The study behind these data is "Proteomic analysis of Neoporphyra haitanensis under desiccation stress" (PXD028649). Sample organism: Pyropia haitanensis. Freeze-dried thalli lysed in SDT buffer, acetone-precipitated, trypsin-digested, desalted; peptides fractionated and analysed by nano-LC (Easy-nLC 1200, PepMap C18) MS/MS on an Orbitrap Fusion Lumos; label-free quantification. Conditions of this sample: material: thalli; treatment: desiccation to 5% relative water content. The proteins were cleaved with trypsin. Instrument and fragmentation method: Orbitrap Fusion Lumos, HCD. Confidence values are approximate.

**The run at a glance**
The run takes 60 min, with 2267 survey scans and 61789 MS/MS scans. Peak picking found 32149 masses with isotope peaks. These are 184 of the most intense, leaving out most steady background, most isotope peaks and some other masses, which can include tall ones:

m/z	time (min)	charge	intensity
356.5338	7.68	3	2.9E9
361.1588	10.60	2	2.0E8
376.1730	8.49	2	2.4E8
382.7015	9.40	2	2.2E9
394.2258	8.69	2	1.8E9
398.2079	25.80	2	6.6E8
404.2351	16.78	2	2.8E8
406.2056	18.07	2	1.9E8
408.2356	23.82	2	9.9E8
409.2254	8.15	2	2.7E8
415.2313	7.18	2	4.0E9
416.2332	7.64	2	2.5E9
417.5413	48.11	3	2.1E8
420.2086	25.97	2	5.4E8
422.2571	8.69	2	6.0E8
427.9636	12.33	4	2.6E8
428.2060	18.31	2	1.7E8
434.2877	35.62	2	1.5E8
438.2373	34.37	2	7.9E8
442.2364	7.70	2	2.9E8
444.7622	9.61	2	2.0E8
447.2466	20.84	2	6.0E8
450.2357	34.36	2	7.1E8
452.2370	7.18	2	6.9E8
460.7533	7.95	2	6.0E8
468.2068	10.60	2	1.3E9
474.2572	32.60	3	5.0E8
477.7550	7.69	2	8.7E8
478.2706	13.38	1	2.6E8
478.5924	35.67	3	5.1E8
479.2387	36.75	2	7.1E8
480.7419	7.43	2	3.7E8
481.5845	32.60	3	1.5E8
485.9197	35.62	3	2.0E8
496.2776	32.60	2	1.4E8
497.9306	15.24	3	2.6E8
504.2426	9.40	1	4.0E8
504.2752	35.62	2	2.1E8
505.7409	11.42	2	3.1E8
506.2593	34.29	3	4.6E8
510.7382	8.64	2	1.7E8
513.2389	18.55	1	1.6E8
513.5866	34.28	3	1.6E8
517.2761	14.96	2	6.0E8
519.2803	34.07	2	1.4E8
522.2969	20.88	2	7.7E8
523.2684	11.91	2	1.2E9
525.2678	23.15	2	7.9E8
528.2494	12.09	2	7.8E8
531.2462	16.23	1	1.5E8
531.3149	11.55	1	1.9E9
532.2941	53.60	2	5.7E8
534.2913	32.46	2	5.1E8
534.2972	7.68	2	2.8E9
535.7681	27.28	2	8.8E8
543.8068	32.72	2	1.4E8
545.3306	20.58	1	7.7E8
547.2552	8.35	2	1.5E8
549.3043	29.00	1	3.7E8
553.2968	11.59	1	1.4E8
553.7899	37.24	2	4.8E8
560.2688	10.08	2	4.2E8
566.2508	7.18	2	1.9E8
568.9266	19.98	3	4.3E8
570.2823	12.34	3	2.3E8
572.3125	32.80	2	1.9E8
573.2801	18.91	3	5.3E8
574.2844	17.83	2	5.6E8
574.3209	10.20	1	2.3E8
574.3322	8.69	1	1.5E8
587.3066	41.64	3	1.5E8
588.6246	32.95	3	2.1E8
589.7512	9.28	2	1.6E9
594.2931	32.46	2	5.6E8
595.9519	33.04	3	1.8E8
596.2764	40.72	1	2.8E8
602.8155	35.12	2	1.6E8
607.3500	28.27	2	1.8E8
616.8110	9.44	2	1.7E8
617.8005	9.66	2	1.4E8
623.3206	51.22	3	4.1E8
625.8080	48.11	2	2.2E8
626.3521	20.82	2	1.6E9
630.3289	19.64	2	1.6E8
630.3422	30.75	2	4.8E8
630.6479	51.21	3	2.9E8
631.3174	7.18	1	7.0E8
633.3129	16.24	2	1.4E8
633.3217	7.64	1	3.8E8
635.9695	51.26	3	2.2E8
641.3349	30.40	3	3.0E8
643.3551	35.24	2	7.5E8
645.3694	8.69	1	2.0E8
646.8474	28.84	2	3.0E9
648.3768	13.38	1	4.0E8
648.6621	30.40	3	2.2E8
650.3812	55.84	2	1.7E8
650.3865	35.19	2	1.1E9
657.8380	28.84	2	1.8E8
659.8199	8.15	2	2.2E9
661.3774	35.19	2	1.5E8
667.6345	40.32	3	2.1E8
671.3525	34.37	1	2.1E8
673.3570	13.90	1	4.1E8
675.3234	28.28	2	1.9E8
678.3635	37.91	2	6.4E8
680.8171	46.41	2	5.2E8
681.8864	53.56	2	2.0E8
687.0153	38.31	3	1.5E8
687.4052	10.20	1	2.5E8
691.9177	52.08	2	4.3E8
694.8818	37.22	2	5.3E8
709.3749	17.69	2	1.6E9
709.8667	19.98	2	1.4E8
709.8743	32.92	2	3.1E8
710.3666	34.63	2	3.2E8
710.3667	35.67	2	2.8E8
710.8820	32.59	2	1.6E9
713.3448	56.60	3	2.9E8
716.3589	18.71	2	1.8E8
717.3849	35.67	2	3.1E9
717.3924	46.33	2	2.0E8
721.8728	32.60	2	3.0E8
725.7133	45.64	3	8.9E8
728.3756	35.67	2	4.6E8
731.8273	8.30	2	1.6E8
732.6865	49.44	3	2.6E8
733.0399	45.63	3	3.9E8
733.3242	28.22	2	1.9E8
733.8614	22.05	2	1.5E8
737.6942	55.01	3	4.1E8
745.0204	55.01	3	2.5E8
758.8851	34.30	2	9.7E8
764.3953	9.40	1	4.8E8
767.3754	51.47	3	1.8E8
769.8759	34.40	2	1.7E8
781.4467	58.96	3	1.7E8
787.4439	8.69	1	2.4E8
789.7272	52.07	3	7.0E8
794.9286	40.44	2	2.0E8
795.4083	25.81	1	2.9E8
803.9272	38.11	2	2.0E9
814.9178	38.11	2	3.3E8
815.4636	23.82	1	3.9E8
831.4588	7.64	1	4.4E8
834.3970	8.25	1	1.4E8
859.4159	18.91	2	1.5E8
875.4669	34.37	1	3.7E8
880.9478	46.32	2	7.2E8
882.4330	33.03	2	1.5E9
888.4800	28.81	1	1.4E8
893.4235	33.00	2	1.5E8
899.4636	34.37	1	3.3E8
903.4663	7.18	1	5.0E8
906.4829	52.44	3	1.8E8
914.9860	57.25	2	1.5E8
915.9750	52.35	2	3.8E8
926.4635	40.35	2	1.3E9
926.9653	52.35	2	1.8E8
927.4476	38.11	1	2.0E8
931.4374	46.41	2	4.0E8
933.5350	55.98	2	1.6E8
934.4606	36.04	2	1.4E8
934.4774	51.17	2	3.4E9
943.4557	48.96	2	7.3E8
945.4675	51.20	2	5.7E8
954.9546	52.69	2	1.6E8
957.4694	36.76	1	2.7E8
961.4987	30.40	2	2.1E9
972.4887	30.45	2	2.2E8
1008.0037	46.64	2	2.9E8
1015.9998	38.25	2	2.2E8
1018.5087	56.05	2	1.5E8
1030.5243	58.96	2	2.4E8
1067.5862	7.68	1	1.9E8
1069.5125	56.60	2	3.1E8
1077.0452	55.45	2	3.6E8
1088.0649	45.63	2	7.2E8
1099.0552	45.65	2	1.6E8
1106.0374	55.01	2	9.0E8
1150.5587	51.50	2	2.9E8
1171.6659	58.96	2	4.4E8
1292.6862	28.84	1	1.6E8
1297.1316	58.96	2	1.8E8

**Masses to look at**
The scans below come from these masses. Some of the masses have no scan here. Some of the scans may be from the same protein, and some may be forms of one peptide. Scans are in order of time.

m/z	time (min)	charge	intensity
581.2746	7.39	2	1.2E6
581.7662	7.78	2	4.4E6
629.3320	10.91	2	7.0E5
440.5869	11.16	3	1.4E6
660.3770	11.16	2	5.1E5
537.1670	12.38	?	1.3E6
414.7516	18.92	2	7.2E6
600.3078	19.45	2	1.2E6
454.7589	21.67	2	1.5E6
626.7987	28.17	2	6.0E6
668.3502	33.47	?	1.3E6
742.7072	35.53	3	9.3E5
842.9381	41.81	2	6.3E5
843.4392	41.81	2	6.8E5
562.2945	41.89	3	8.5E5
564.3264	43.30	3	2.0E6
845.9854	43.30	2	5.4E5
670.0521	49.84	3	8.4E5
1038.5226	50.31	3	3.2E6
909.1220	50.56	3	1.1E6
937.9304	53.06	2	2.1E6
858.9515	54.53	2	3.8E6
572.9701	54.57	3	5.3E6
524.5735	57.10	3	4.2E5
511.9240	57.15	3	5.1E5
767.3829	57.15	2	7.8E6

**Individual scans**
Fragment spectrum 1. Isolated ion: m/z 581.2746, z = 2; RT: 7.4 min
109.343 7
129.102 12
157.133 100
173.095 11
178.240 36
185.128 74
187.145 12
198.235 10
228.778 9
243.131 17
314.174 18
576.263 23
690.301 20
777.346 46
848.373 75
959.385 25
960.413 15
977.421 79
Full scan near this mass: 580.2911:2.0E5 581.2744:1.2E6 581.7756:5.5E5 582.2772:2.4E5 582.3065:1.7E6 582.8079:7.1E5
Rank 1: ALEASNGNEEK (99%)
Ion assignments:
129.10 → y1-H2O
157.13 → a2
185.13 → b2
314.17 → b3
576.26 → y5
690.30 → y6
777.35 → y7
848.37 → y8
977.42 → y9

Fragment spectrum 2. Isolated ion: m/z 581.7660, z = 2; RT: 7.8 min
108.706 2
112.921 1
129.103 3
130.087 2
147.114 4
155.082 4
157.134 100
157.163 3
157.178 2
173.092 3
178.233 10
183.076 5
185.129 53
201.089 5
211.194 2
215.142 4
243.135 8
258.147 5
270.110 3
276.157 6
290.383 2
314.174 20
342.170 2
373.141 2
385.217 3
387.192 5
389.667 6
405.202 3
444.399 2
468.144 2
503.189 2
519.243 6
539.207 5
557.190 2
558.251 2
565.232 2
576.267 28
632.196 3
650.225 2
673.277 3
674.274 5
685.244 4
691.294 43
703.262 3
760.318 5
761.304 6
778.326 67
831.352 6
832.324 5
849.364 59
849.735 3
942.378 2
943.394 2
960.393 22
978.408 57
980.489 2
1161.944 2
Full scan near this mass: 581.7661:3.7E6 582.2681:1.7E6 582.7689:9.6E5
Relative to scan 1, the neutral mass is about 0.98 Da heavier. Recurring here: scan 1's b2, b3 and y5. Shifted by that mass: scan 1's y6 to 691.29, y7 to 778.33, y8 to 849.36, y9 to 978.41.
Rank 1: ALEASN[Deamidated]GNEEK (99%)
Ion assignments:
129.10 → y1-H2O
130.09 → y1-NH3
147.11 → y1
157.13 → a2
173.09 → EA-CO internal
183.08 → EA-H2O internal
185.13 → b2
201.09 → EA internal
215.14 → LE-CO internal
243.14 → LE internal
258.15 → y2-H2O
276.16 → y2
314.17 → b3
387.19 → y3-H2O
389.67 → y7++
405.20 → y3
519.24 → y4
558.25 → y5-H2O
576.27 → y5
673.28 → y6-H2O
691.29 → y6
760.32 → y7-H2O
761.30 → y7-NH3
778.33 → y7
831.35 → y8-H2O
849.36 → y8
960.39 → y9-H2O
978.41 → y9

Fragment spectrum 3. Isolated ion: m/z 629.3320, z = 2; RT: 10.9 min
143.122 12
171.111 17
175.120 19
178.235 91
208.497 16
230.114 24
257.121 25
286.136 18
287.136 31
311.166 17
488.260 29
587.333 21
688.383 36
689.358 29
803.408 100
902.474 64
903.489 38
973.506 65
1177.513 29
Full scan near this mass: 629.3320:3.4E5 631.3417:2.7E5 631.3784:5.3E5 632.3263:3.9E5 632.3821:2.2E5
Rank 1: VGQAVDTVGQAGR (99%)
Ion assignments:
175.12 → y1
488.26 → y5
587.33 → y6
688.38 → y7
803.41 → y8
902.47 → y9
973.51 → y10

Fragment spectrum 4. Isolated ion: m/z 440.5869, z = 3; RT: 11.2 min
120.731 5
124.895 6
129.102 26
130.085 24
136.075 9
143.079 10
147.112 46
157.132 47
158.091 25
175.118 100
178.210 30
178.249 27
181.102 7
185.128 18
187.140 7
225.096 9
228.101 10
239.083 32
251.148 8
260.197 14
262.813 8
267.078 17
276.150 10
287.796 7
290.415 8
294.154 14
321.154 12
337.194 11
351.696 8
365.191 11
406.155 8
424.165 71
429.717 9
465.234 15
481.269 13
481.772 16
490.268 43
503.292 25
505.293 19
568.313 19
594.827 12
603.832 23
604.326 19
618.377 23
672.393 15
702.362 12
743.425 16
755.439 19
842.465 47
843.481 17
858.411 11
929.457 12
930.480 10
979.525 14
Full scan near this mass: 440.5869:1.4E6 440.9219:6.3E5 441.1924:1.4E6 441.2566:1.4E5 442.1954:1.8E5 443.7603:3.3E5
Rank 1: LAGVHSHLGSTIK (99%)
Ion assignments:
129.10 → y1-H2O
130.09 → y1-NH3
147.11 → y1
157.13 → a2
185.13 → b2
260.20 → y2
294.15 → GVH internal
365.19 → AGVH internal
481.27 → y9-H2O++
481.77 → y9-H2O++ M+1
490.27 → y9++
505.29 → y5
568.31 → y11++
594.83 → y12-H2O++
603.83 → y12++
618.38 → y6
702.36 → b7
755.44 → y7
842.47 → y8
979.53 → y9

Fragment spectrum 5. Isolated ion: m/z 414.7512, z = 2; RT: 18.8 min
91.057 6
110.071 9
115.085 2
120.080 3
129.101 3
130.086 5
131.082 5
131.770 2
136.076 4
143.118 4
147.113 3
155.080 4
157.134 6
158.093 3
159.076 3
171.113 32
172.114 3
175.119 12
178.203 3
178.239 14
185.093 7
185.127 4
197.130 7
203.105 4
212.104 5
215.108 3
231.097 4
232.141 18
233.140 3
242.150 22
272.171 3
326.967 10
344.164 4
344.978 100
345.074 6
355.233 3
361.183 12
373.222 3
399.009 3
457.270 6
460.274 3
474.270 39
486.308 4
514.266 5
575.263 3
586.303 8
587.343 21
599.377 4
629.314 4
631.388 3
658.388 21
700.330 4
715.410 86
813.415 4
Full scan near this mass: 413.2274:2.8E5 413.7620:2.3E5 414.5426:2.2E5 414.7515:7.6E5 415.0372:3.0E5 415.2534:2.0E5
Rank 1: IGAIIEGR (99%)
Ion assignments:
143.12 → a2
157.13 → AI-CO internal
158.09 → y1-NH3
171.11 → b2
175.12 → y1
185.13 → AI internal
232.14 → y2
242.15 → b3
355.23 → b4
361.18 → y3
474.27 → y4
658.39 → y6
715.41 → y7

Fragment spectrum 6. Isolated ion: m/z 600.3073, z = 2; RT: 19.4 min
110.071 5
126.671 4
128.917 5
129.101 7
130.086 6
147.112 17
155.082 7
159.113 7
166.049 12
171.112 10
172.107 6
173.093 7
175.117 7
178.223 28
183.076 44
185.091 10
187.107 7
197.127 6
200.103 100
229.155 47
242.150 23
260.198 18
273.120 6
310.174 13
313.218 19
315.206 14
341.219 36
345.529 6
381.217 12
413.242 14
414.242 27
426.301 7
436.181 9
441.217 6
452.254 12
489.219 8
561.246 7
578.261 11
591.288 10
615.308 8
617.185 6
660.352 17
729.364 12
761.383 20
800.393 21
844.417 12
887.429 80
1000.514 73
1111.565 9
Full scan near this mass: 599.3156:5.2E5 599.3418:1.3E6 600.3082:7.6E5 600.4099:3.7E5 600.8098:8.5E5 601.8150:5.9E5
Rank 1: AQISANYAAYK (99%)
Ion assignments:
129.10 → y1-H2O
130.09 → y1-NH3
147.11 → y1
172.11 → a2
183.08 → b2-NH3
200.10 → b2
242.15 → QI internal
273.12 → SAN internal
310.17 → y2
381.22 → y3
436.18 → SANY internal
452.25 → y4
615.31 → y5
729.36 → y6
800.39 → y7
887.43 → y8
1000.51 → y9

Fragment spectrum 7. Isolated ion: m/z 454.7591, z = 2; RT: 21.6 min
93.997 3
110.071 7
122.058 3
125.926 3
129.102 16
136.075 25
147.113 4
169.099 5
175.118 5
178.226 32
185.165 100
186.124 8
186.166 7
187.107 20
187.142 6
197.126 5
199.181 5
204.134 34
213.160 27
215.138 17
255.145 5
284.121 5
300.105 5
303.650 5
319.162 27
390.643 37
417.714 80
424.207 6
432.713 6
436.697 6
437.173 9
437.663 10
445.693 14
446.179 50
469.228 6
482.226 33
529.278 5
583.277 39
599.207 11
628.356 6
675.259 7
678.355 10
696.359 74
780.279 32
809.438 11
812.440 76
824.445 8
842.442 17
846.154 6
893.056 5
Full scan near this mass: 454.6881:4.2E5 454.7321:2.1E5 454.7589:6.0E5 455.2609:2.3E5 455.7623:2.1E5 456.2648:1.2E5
Rank 1: VILTYDGK (99%)
Ion assignments:
129.10 → y1-H2O
136.08 → imm(Y)
147.11 → y1
185.17 → a2
186.12 → y2-H2O
186.17 → a2 M+1
187.11 → y2-NH3
204.13 → y2
213.16 → b2
215.14 → LT internal
319.16 → y3
482.23 → y4
583.28 → y5
678.36 → y6-H2O
696.36 → y6
809.44 → y7

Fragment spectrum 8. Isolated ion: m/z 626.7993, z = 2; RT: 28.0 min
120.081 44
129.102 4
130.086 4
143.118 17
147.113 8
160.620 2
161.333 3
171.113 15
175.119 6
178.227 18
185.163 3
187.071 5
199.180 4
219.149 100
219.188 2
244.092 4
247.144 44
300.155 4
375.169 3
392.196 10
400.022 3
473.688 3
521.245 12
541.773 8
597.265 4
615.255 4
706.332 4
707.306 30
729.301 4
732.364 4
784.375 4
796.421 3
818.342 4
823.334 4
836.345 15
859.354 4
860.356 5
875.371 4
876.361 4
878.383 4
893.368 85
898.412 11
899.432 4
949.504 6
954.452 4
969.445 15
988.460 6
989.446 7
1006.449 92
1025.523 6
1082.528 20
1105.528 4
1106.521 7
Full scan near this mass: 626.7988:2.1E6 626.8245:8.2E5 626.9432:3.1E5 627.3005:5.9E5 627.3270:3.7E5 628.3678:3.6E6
Rank 1: FVLGEGEENMK (99%)
Ion assignments:
120.08 → imm(F)
129.10 → y1-H2O
130.09 → y1-NH3
143.12 → LG-CO internal
147.11 → y1
171.11 → LG internal
187.07 → GE internal
219.15 → a2
244.09 → EN internal
247.14 → b2
300.16 → LGE internal
375.17 → y3-NH3
392.20 → y3
521.25 → y4
707.31 → y6
732.36 → b7
818.34 → y7-H2O
836.35 → y7
875.37 → y8-H2O
893.37 → y8
1006.45 → y9
1105.53 → y10

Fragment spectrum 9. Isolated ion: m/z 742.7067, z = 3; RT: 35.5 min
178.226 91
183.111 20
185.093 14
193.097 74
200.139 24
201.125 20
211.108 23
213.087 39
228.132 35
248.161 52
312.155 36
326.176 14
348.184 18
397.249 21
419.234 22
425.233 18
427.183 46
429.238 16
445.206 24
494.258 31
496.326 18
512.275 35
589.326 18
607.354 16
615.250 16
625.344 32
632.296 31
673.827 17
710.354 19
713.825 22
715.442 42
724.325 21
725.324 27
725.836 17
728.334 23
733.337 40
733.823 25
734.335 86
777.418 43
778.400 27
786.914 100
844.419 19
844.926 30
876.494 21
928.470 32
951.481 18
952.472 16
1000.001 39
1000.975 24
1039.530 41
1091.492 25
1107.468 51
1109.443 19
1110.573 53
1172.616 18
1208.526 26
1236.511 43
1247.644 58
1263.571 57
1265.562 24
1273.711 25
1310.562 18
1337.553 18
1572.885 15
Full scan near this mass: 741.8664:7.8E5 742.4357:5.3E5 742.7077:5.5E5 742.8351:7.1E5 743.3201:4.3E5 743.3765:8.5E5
Rank 1: INPDVDPEVHAYVSTGLANSK (99%)
Ion assignments:
200.14 → a2
211.11 → b2-NH3
228.13 → b2
312.16 → PDV internal
348.18 → y3
427.18 → PDVD internal
589.33 → y6
733.34 → b7-H2O
734.34 → b7-NH3
777.42 → y8
778.40 → y15-NH3++
786.91 → y15++
844.42 → y16++
844.93 → y16++ M+1
876.49 → y9
951.48 → y18++
1000.00 → y19++
1039.53 → y10
1110.57 → y11
1247.64 → y12

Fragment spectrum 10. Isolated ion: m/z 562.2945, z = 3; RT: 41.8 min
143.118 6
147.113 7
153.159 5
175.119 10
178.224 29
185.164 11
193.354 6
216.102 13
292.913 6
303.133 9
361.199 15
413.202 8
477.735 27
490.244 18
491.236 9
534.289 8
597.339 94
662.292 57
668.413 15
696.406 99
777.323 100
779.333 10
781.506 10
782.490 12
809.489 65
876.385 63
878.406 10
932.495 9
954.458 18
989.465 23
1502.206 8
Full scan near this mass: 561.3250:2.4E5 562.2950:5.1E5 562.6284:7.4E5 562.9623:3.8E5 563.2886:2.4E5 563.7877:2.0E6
Rank 1: RLPTEVLVDGDEWR (99%)
Ion assignments:
175.12 → y1
303.13 → y4++
361.20 → y2
490.24 → y3
597.34 → b5
662.29 → y5
668.41 → a6
696.41 → b6
777.32 → y6
809.49 → b7
876.39 → y7
989.47 → y8

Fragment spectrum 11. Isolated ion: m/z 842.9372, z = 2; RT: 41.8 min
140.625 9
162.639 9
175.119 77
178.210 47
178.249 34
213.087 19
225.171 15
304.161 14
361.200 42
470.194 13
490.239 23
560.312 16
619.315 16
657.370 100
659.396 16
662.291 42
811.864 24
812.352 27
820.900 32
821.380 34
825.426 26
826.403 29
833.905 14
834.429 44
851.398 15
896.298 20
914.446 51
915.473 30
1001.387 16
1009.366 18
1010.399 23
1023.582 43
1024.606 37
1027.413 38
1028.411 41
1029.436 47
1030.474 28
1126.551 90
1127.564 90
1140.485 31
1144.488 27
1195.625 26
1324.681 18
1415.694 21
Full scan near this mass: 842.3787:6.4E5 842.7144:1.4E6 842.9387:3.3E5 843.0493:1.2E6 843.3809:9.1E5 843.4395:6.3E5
The same neutral mass as scan 10, in a different charge state and at about the same time. The peaks in common include that scan's y1, y2, y3 and y5.
Rank 1: RLPTEVLVDGDEWR (90%)
Ion assignments:
175.12 → y1
361.20 → y2
490.24 → y3
662.29 → y5
834.43 → precursor-NH3++
1023.58 → b9
1195.63 → b11
1324.68 → b12
1415.69 → y12

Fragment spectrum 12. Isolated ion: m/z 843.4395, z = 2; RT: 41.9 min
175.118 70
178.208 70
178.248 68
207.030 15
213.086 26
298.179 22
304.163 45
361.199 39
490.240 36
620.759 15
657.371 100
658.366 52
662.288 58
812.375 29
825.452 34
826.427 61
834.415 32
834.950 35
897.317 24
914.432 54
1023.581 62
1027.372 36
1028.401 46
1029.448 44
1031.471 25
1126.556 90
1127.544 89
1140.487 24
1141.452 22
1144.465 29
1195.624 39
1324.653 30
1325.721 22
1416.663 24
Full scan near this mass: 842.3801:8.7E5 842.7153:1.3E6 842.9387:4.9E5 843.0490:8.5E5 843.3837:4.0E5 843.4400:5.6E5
Rank 1: RLPTEVLVDGDEWR via the M+1 peak (85%)
Ion assignments:
175.12 → y1
361.20 → y2
490.24 → y3
662.29 → y5
834.42 → precursor-NH3++
1023.58 → b9
1195.62 → b11
1324.65 → b12

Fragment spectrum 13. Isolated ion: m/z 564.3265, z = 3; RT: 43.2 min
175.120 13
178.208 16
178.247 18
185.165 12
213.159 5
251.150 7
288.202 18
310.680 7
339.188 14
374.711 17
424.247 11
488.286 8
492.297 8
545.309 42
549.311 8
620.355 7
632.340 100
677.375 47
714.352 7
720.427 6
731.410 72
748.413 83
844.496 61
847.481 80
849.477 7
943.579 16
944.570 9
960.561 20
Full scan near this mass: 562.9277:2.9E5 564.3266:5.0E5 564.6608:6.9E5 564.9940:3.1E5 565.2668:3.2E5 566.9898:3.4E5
Rank 1: HLAGLGAGAVLVSGAELR (99%)
Ion assignments:
175.12 → y1
185.17 → VL-CO internal
213.16 → VL internal
251.15 → b2
288.20 → y2
310.68 → b7++
339.19 → b8++
374.71 → b9++
424.25 → b10++
488.29 → y4
492.30 → b5
545.31 → y5
549.31 → b6
620.36 → b7
632.34 → y6
677.38 → b8
731.41 → y7
748.41 → b9
844.50 → y8
847.48 → b10
960.56 → b11

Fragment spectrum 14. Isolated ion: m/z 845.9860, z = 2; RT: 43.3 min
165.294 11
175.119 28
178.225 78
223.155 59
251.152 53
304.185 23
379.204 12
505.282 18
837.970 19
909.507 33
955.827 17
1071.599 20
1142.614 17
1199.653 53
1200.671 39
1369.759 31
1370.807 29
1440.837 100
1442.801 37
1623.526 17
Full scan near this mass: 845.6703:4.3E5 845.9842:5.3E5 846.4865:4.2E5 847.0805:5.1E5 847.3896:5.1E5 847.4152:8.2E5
Rank 1: HLAGLGAGAVLVSGAELR (90%)
Ion assignments:
175.12 → y1
223.16 → a2
251.15 → b2
379.20 → b4
1071.60 → y11
1199.65 → y13
1369.76 → y15
1440.84 → y16

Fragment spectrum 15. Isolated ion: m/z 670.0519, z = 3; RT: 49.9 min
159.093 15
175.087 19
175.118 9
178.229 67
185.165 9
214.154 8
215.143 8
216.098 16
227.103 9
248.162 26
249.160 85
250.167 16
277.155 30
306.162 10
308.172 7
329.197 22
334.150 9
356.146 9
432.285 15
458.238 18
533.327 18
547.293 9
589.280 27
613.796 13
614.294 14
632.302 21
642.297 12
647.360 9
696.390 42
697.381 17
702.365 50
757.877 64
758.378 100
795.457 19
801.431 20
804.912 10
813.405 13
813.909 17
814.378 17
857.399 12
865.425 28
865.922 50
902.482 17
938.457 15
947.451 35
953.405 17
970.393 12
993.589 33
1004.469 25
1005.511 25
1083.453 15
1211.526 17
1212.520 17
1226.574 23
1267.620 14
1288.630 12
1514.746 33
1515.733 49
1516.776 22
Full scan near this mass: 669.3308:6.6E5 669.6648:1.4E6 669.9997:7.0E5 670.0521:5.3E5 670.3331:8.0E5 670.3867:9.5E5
Rank 1: TIRPQLVAGGLTVIMEPGR (90%)
Ion assignments:
175.12 → y1
215.14 → b2
329.20 → y3
458.24 → y4
589.28 → y5
702.37 → y6
801.43 → y7
902.48 → y8
993.59 → b10

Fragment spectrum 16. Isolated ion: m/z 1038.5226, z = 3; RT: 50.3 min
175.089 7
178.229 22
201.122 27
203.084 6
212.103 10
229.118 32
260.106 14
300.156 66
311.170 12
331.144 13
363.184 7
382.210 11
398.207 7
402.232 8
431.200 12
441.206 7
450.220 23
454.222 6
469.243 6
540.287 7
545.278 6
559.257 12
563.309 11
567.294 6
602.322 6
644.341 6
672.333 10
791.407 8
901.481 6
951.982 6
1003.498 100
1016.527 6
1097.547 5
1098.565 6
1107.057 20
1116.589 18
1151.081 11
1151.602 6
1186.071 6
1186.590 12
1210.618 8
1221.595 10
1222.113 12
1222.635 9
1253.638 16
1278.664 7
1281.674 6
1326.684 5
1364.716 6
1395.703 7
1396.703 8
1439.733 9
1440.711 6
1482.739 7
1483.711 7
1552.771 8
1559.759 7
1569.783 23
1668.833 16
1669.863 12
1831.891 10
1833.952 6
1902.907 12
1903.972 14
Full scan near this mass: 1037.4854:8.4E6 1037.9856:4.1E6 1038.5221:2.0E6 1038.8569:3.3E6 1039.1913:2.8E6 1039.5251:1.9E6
Rank 1: DIAMQIAASPNVAYVSTQHIPDEVISSEK (99%)
Ion assignments:
175.09 → AM-CO internal
201.12 → a2
203.08 → AM internal
212.10 → PN internal
229.12 → b2
260.11 → MQ internal
300.16 → b3
311.17 → PNV internal
331.14 → AMQ internal
363.18 → y3
382.21 → PNVA internal
431.20 → b4
450.22 → y4
559.26 → b5
563.31 → y5
644.34 → a6
672.33 → b6
791.41 → y7
951.98 → y17++
1003.50 → y9
1098.57 → y10-H2O
1107.06 → y20++
1116.59 → y10
1186.07 → y22++
1221.60 → y23++
1253.64 → y11
1482.74 → y13
1552.77 → y14-NH3
1569.78 → y14
1668.83 → y15
1831.89 → y16
1902.91 → y17

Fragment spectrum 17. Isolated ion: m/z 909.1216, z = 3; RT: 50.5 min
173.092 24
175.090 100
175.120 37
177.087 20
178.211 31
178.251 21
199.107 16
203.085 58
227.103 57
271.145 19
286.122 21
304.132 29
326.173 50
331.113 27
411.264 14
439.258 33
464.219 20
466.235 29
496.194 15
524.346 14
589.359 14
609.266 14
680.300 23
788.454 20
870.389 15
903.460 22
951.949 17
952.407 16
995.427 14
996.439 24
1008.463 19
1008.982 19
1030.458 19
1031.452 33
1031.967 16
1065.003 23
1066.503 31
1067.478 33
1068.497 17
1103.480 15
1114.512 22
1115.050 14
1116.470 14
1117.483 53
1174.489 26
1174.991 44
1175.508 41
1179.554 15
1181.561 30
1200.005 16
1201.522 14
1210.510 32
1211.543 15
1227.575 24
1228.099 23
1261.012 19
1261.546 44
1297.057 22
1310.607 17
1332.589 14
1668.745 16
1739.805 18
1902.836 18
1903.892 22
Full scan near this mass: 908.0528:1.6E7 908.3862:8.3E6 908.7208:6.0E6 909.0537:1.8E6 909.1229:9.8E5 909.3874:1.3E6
Rank 1: SAIPEVLLYADDKEDYDAQVETLK (90%)
Ion assignments:
589.36 → y5
788.45 → y7
870.39 → y15++
903.46 → y8
951.95 → y16++
996.44 → b18-NH3++
1008.46 → y17++
1065.00 → y18++
1181.56 → y10
1227.58 → y21++
1310.61 → y11
1668.75 → y14
1739.81 → y15
1902.84 → y16

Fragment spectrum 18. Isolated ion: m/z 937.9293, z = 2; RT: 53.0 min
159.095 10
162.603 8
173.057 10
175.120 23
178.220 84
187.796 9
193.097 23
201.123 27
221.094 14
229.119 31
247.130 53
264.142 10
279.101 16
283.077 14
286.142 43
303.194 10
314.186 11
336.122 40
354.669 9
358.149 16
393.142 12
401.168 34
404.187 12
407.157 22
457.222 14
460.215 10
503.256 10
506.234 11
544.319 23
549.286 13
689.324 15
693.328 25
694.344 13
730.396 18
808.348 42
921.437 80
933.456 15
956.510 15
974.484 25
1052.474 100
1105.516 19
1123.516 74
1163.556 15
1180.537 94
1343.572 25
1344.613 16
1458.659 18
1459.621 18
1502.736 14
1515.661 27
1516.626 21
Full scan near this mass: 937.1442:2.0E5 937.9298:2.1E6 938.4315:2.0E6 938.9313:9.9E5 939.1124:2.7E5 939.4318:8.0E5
Rank 1: KGQTYDDLMAGYDGLDI (99%)
Ion assignments:
173.06 → DG internal
193.10 → GY-CO internal
221.09 → GY internal
229.12 → y2-H2O
247.13 → y2
279.10 → YD internal
286.14 → DGL internal
314.19 → b3
336.12 → GYD internal
393.14 → GYDG internal
401.17 → DGLD internal
407.16 → AGYD internal
693.33 → b6
808.35 → b7
921.44 → b8
1052.47 → b9
1105.52 → b10-H2O
1123.52 → b10
1180.54 → b11
1343.57 → b12
1515.66 → b14

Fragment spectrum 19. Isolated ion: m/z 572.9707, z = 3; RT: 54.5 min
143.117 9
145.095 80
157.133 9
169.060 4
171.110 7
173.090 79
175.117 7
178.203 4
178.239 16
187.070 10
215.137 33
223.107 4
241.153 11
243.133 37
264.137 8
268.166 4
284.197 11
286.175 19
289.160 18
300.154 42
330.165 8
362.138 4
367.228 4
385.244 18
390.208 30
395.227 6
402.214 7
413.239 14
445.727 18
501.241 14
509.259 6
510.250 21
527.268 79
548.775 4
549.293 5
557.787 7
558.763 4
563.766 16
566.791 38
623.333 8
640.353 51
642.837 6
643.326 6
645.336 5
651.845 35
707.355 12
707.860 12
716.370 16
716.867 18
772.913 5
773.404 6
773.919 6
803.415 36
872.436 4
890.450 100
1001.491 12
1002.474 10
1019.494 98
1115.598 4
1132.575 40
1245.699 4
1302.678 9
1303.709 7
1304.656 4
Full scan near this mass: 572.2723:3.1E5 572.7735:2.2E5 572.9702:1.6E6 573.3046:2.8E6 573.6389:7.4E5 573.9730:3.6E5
Rank 1: TALEGLLESYIHTGGR (80%) or TAIEGLLESYIHTGGR (20%)
Mass alone cannot separate the I and L versions.
Ion assignments (top candidate):
145.10 → a2
169.06 → EG-H2O internal
173.09 → b2
175.12 → y1
187.07 → EG internal
215.14 → LE-CO internal
243.13 → LE internal
264.14 → y5++
268.17 → b3-H2O
284.20 → GLL internal
286.18 → b3
289.16 → y3
300.15 → LEG internal
330.17 → LES internal
390.21 → y4
402.21 → y7++
413.24 → LEGL internal
445.73 → y8++
501.24 → y9-H2O++
509.26 → y5-H2O
510.25 → y9++
527.27 → y5
557.79 → y10-H2O++
566.79 → y10++
623.33 → y11++
640.35 → y6
642.84 → y12-H2O++
643.33 → y12-NH3++
651.85 → y12++
707.36 → y13-H2O++
707.86 → y13-NH3++
716.37 → y13++
716.87 → y13++ M+1
772.91 → y14++
803.42 → y7
872.44 → y8-H2O
890.45 → y8
1001.49 → y9-H2O
1002.47 → y9-NH3
1019.49 → y9
1132.58 → y10
1302.68 → y12

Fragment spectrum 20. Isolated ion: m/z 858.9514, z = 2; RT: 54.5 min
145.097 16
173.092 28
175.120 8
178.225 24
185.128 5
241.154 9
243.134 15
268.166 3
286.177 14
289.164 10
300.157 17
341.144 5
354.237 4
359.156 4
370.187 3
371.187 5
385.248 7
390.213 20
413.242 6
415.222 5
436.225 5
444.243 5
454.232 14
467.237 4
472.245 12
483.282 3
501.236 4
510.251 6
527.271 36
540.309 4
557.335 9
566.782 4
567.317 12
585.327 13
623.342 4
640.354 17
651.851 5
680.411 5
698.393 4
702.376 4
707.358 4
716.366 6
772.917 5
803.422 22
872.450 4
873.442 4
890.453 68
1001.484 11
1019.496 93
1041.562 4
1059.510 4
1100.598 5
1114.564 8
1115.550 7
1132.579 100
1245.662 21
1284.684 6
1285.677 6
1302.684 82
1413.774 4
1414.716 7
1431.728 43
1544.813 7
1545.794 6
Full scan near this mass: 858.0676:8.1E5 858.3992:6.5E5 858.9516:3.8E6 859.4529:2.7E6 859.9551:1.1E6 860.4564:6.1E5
Rank 1: TALEGLLESYIHTGGR (80%) or TAIEGLLESYIHTGGR (20%)
Mass alone cannot separate the I and L versions.
Ion assignments (top candidate):
145.10 → a2
173.09 → b2
175.12 → y1
185.13 → AL internal
243.13 → LE internal
268.17 → b3-H2O
286.18 → b3
289.16 → y3
300.16 → LEG internal
390.21 → y4
413.24 → LEGL internal
415.22 → b4
454.23 → b5-H2O
472.25 → b5
510.25 → y9++
527.27 → y5
557.34 → a6
567.32 → b6-H2O
585.33 → b6
623.34 → y11++
640.35 → y6
651.85 → y12++
707.36 → y13-H2O++
716.37 → y13++
772.92 → y14++
803.42 → y7
872.45 → y8-H2O
890.45 → y8
1001.48 → y9-H2O
1019.50 → y9
1114.56 → y10-H2O
1115.55 → y10-NH3
1132.58 → y10
1245.66 → y11
1284.68 → y12-H2O
1285.68 → y12-H2O M+1
1302.68 → y12
1414.72 → y13-NH3
1431.73 → y13
1544.81 → y14

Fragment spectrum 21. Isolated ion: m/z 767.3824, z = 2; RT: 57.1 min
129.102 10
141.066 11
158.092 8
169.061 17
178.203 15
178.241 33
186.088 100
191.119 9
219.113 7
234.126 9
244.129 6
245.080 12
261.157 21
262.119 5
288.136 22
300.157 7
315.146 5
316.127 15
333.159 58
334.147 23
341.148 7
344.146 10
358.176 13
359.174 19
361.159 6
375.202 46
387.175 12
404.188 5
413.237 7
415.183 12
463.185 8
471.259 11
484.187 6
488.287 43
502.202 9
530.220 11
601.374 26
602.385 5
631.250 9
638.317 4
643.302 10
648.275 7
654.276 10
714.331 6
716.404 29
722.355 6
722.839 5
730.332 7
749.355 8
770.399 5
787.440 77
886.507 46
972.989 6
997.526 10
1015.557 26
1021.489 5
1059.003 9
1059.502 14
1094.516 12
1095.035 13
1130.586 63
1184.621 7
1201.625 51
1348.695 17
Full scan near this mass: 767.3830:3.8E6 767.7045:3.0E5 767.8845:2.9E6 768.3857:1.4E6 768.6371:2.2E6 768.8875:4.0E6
Rank 1: ANFADEVADILNNK (99%)
Ion assignments:
158.09 → a2
169.06 → b2-NH3
186.09 → b2
234.13 → NF-CO internal
244.13 → y2-NH3
245.08 → DE internal
261.16 → y2
262.12 → NF internal
300.16 → EVA internal
315.15 → b3-H2O
316.13 → b3-NH3
333.16 → b3
358.18 → y3-NH3
375.20 → y3
387.18 → b4-NH3
463.19 → FADE internal
471.26 → y4-NH3
488.29 → y4
502.20 → b5-NH3
601.37 → y5
631.25 → b6-NH3
648.28 → b6
716.40 → y6
770.40 → y7-NH3
787.44 → y7
886.51 → y8
997.53 → y9-H2O
1015.56 → y9
1130.59 → y10
1201.63 → y11
1348.70 → y12

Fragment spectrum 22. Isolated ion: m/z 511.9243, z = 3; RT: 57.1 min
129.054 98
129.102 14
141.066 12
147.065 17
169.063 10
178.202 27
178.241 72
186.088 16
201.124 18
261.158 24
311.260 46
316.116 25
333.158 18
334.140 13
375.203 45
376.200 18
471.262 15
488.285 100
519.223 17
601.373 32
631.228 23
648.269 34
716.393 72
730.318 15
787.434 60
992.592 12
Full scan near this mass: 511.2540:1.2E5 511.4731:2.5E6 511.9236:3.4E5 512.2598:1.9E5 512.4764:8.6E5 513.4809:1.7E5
Same neutral mass as scan 21, in a different charge state and at about the same time. Shared peaks include scan 21's b3, b6, y2, y3, y4, y5, y6 and y7.
Rank 1: ANFADEVADILNNK (99%)
Ion assignments:
129.10 → y1-H2O
169.06 → b2-NH3
186.09 → b2
261.16 → y2
316.12 → ADE internal
333.16 → b3
334.14 → FAD internal
375.20 → y3
471.26 → y4-NH3
488.29 → y4
519.22 → b5
601.37 → y5
648.27 → b6
716.39 → y6
730.32 → b7-NH3
787.43 → y7

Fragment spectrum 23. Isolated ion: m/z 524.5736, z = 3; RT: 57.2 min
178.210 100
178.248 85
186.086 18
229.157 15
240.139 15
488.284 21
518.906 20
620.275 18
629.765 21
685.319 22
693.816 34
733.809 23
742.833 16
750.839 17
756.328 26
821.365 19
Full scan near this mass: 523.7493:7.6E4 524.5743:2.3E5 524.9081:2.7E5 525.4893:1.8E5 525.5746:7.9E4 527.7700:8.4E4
Rank 1: ANFADEVADILNNK with a calcium ion in place of two protons (+37.947 Da); the site is not settled (40%)
Ion assignments:
186.09 → b2
488.28 → y4
518.91 → precursor-NH3+++
620.28 → y11++
693.82 → y12++
750.84 → y13++

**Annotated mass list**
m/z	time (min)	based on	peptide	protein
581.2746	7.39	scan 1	ALEASNGNEEK	tsf
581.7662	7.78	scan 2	ALEASN[Deamidated]GNEEK	tsf
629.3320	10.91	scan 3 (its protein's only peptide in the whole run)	VGQAVDTVGQAGR	Uncharacterized protein (A0ACC3CDX2) (rests on one peptide)
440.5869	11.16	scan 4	LAGVHSHLGSTIK	Uncharacterized protein (A0ACC3BQP7)
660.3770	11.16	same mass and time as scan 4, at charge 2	LAGVHSHLGSTIK	Uncharacterized protein (A0ACC3BQP7)
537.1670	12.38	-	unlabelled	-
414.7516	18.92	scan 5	IGAIIEGR	tsf
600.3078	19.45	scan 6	AQISANYAAYK	Uncharacterized protein (A0ACC3BQP7)
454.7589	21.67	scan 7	VILTYDGK	Uncharacterized protein (A0ACC3C914)
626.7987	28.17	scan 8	FVLGEGEENMK	tsf
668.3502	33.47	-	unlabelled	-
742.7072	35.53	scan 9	INPDVDPEVHAYVSTGLANSK	Uncharacterized protein (A0ACC3BQP7)
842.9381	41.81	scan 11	RLPTEVLVDGDEWR	Uncharacterized protein (A0ACC3BQP7)
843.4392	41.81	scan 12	RLPTEVLVDGDEWR via the M+1 peak	Uncharacterized protein (A0ACC3BQP7)
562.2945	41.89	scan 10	RLPTEVLVDGDEWR	Uncharacterized protein (A0ACC3BQP7)
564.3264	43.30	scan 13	HLAGLGAGAVLVSGAELR	Uncharacterized protein (A0ACC3BQP7)
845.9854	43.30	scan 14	HLAGLGAGAVLVSGAELR	Uncharacterized protein (A0ACC3BQP7)
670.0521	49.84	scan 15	TIRPQLVAGGLTVIMEPGR	Uncharacterized protein (A0ACC3BQP7)
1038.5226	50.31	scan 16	DIAMQIAASPNVAYVSTQHIPDEVISSEK	tsf
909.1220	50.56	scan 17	SAIPEVLLYADDKEDYDAQVETLK	Uncharacterized protein (A0ACC3C914)
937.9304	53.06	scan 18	KGQTYDDLMAGYDGLDI	Uncharacterized protein (A0ACC3BQP7)
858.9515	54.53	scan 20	TALEGLLESYIHTGGR (I or L uncertain)	tsf
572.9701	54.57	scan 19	TALEGLLESYIHTGGR (I or L uncertain)	tsf
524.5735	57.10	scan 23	ANFADEVADILNNK and a calcium ion in place of two protons (+37.947 Da), position not fixed by the fragments (only a guess)	tsf, if the peptide is right
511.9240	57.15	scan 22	ANFADEVADILNNK	tsf
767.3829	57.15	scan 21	ANFADEVADILNNK	tsf

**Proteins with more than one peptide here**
- Scans 1, 2, 5, 8, 16, 19, 20, 21 and 22: 6 peptides of Multifunctional fusion protein (tsf, M9PRZ8, Pyropia haitanensis). These scans cover residues 27-37, 57-72, 98-126, 143-150 and 196-220 of its 220 residues. Scan 23 may belong here too.
- Scans 4, 6, 9, 10, 11, 12, 13, 14, 15 and 18: 7 peptides of Uncharacterized protein (I4F81_002914, A0ACC3BQP7, Pyropia yezoensis). These scans cover residues 125-135, 160-177, 239-259, 284-296, 353-371, 477-490 and 494-510 of its 510 residues.
- Scans 7 and 17: 2 peptides of Uncharacterized protein (I4F81_009291, A0ACC3C914, Pyropia yezoensis). These scans cover residues 355-362 and 486-509 of its 675 residues.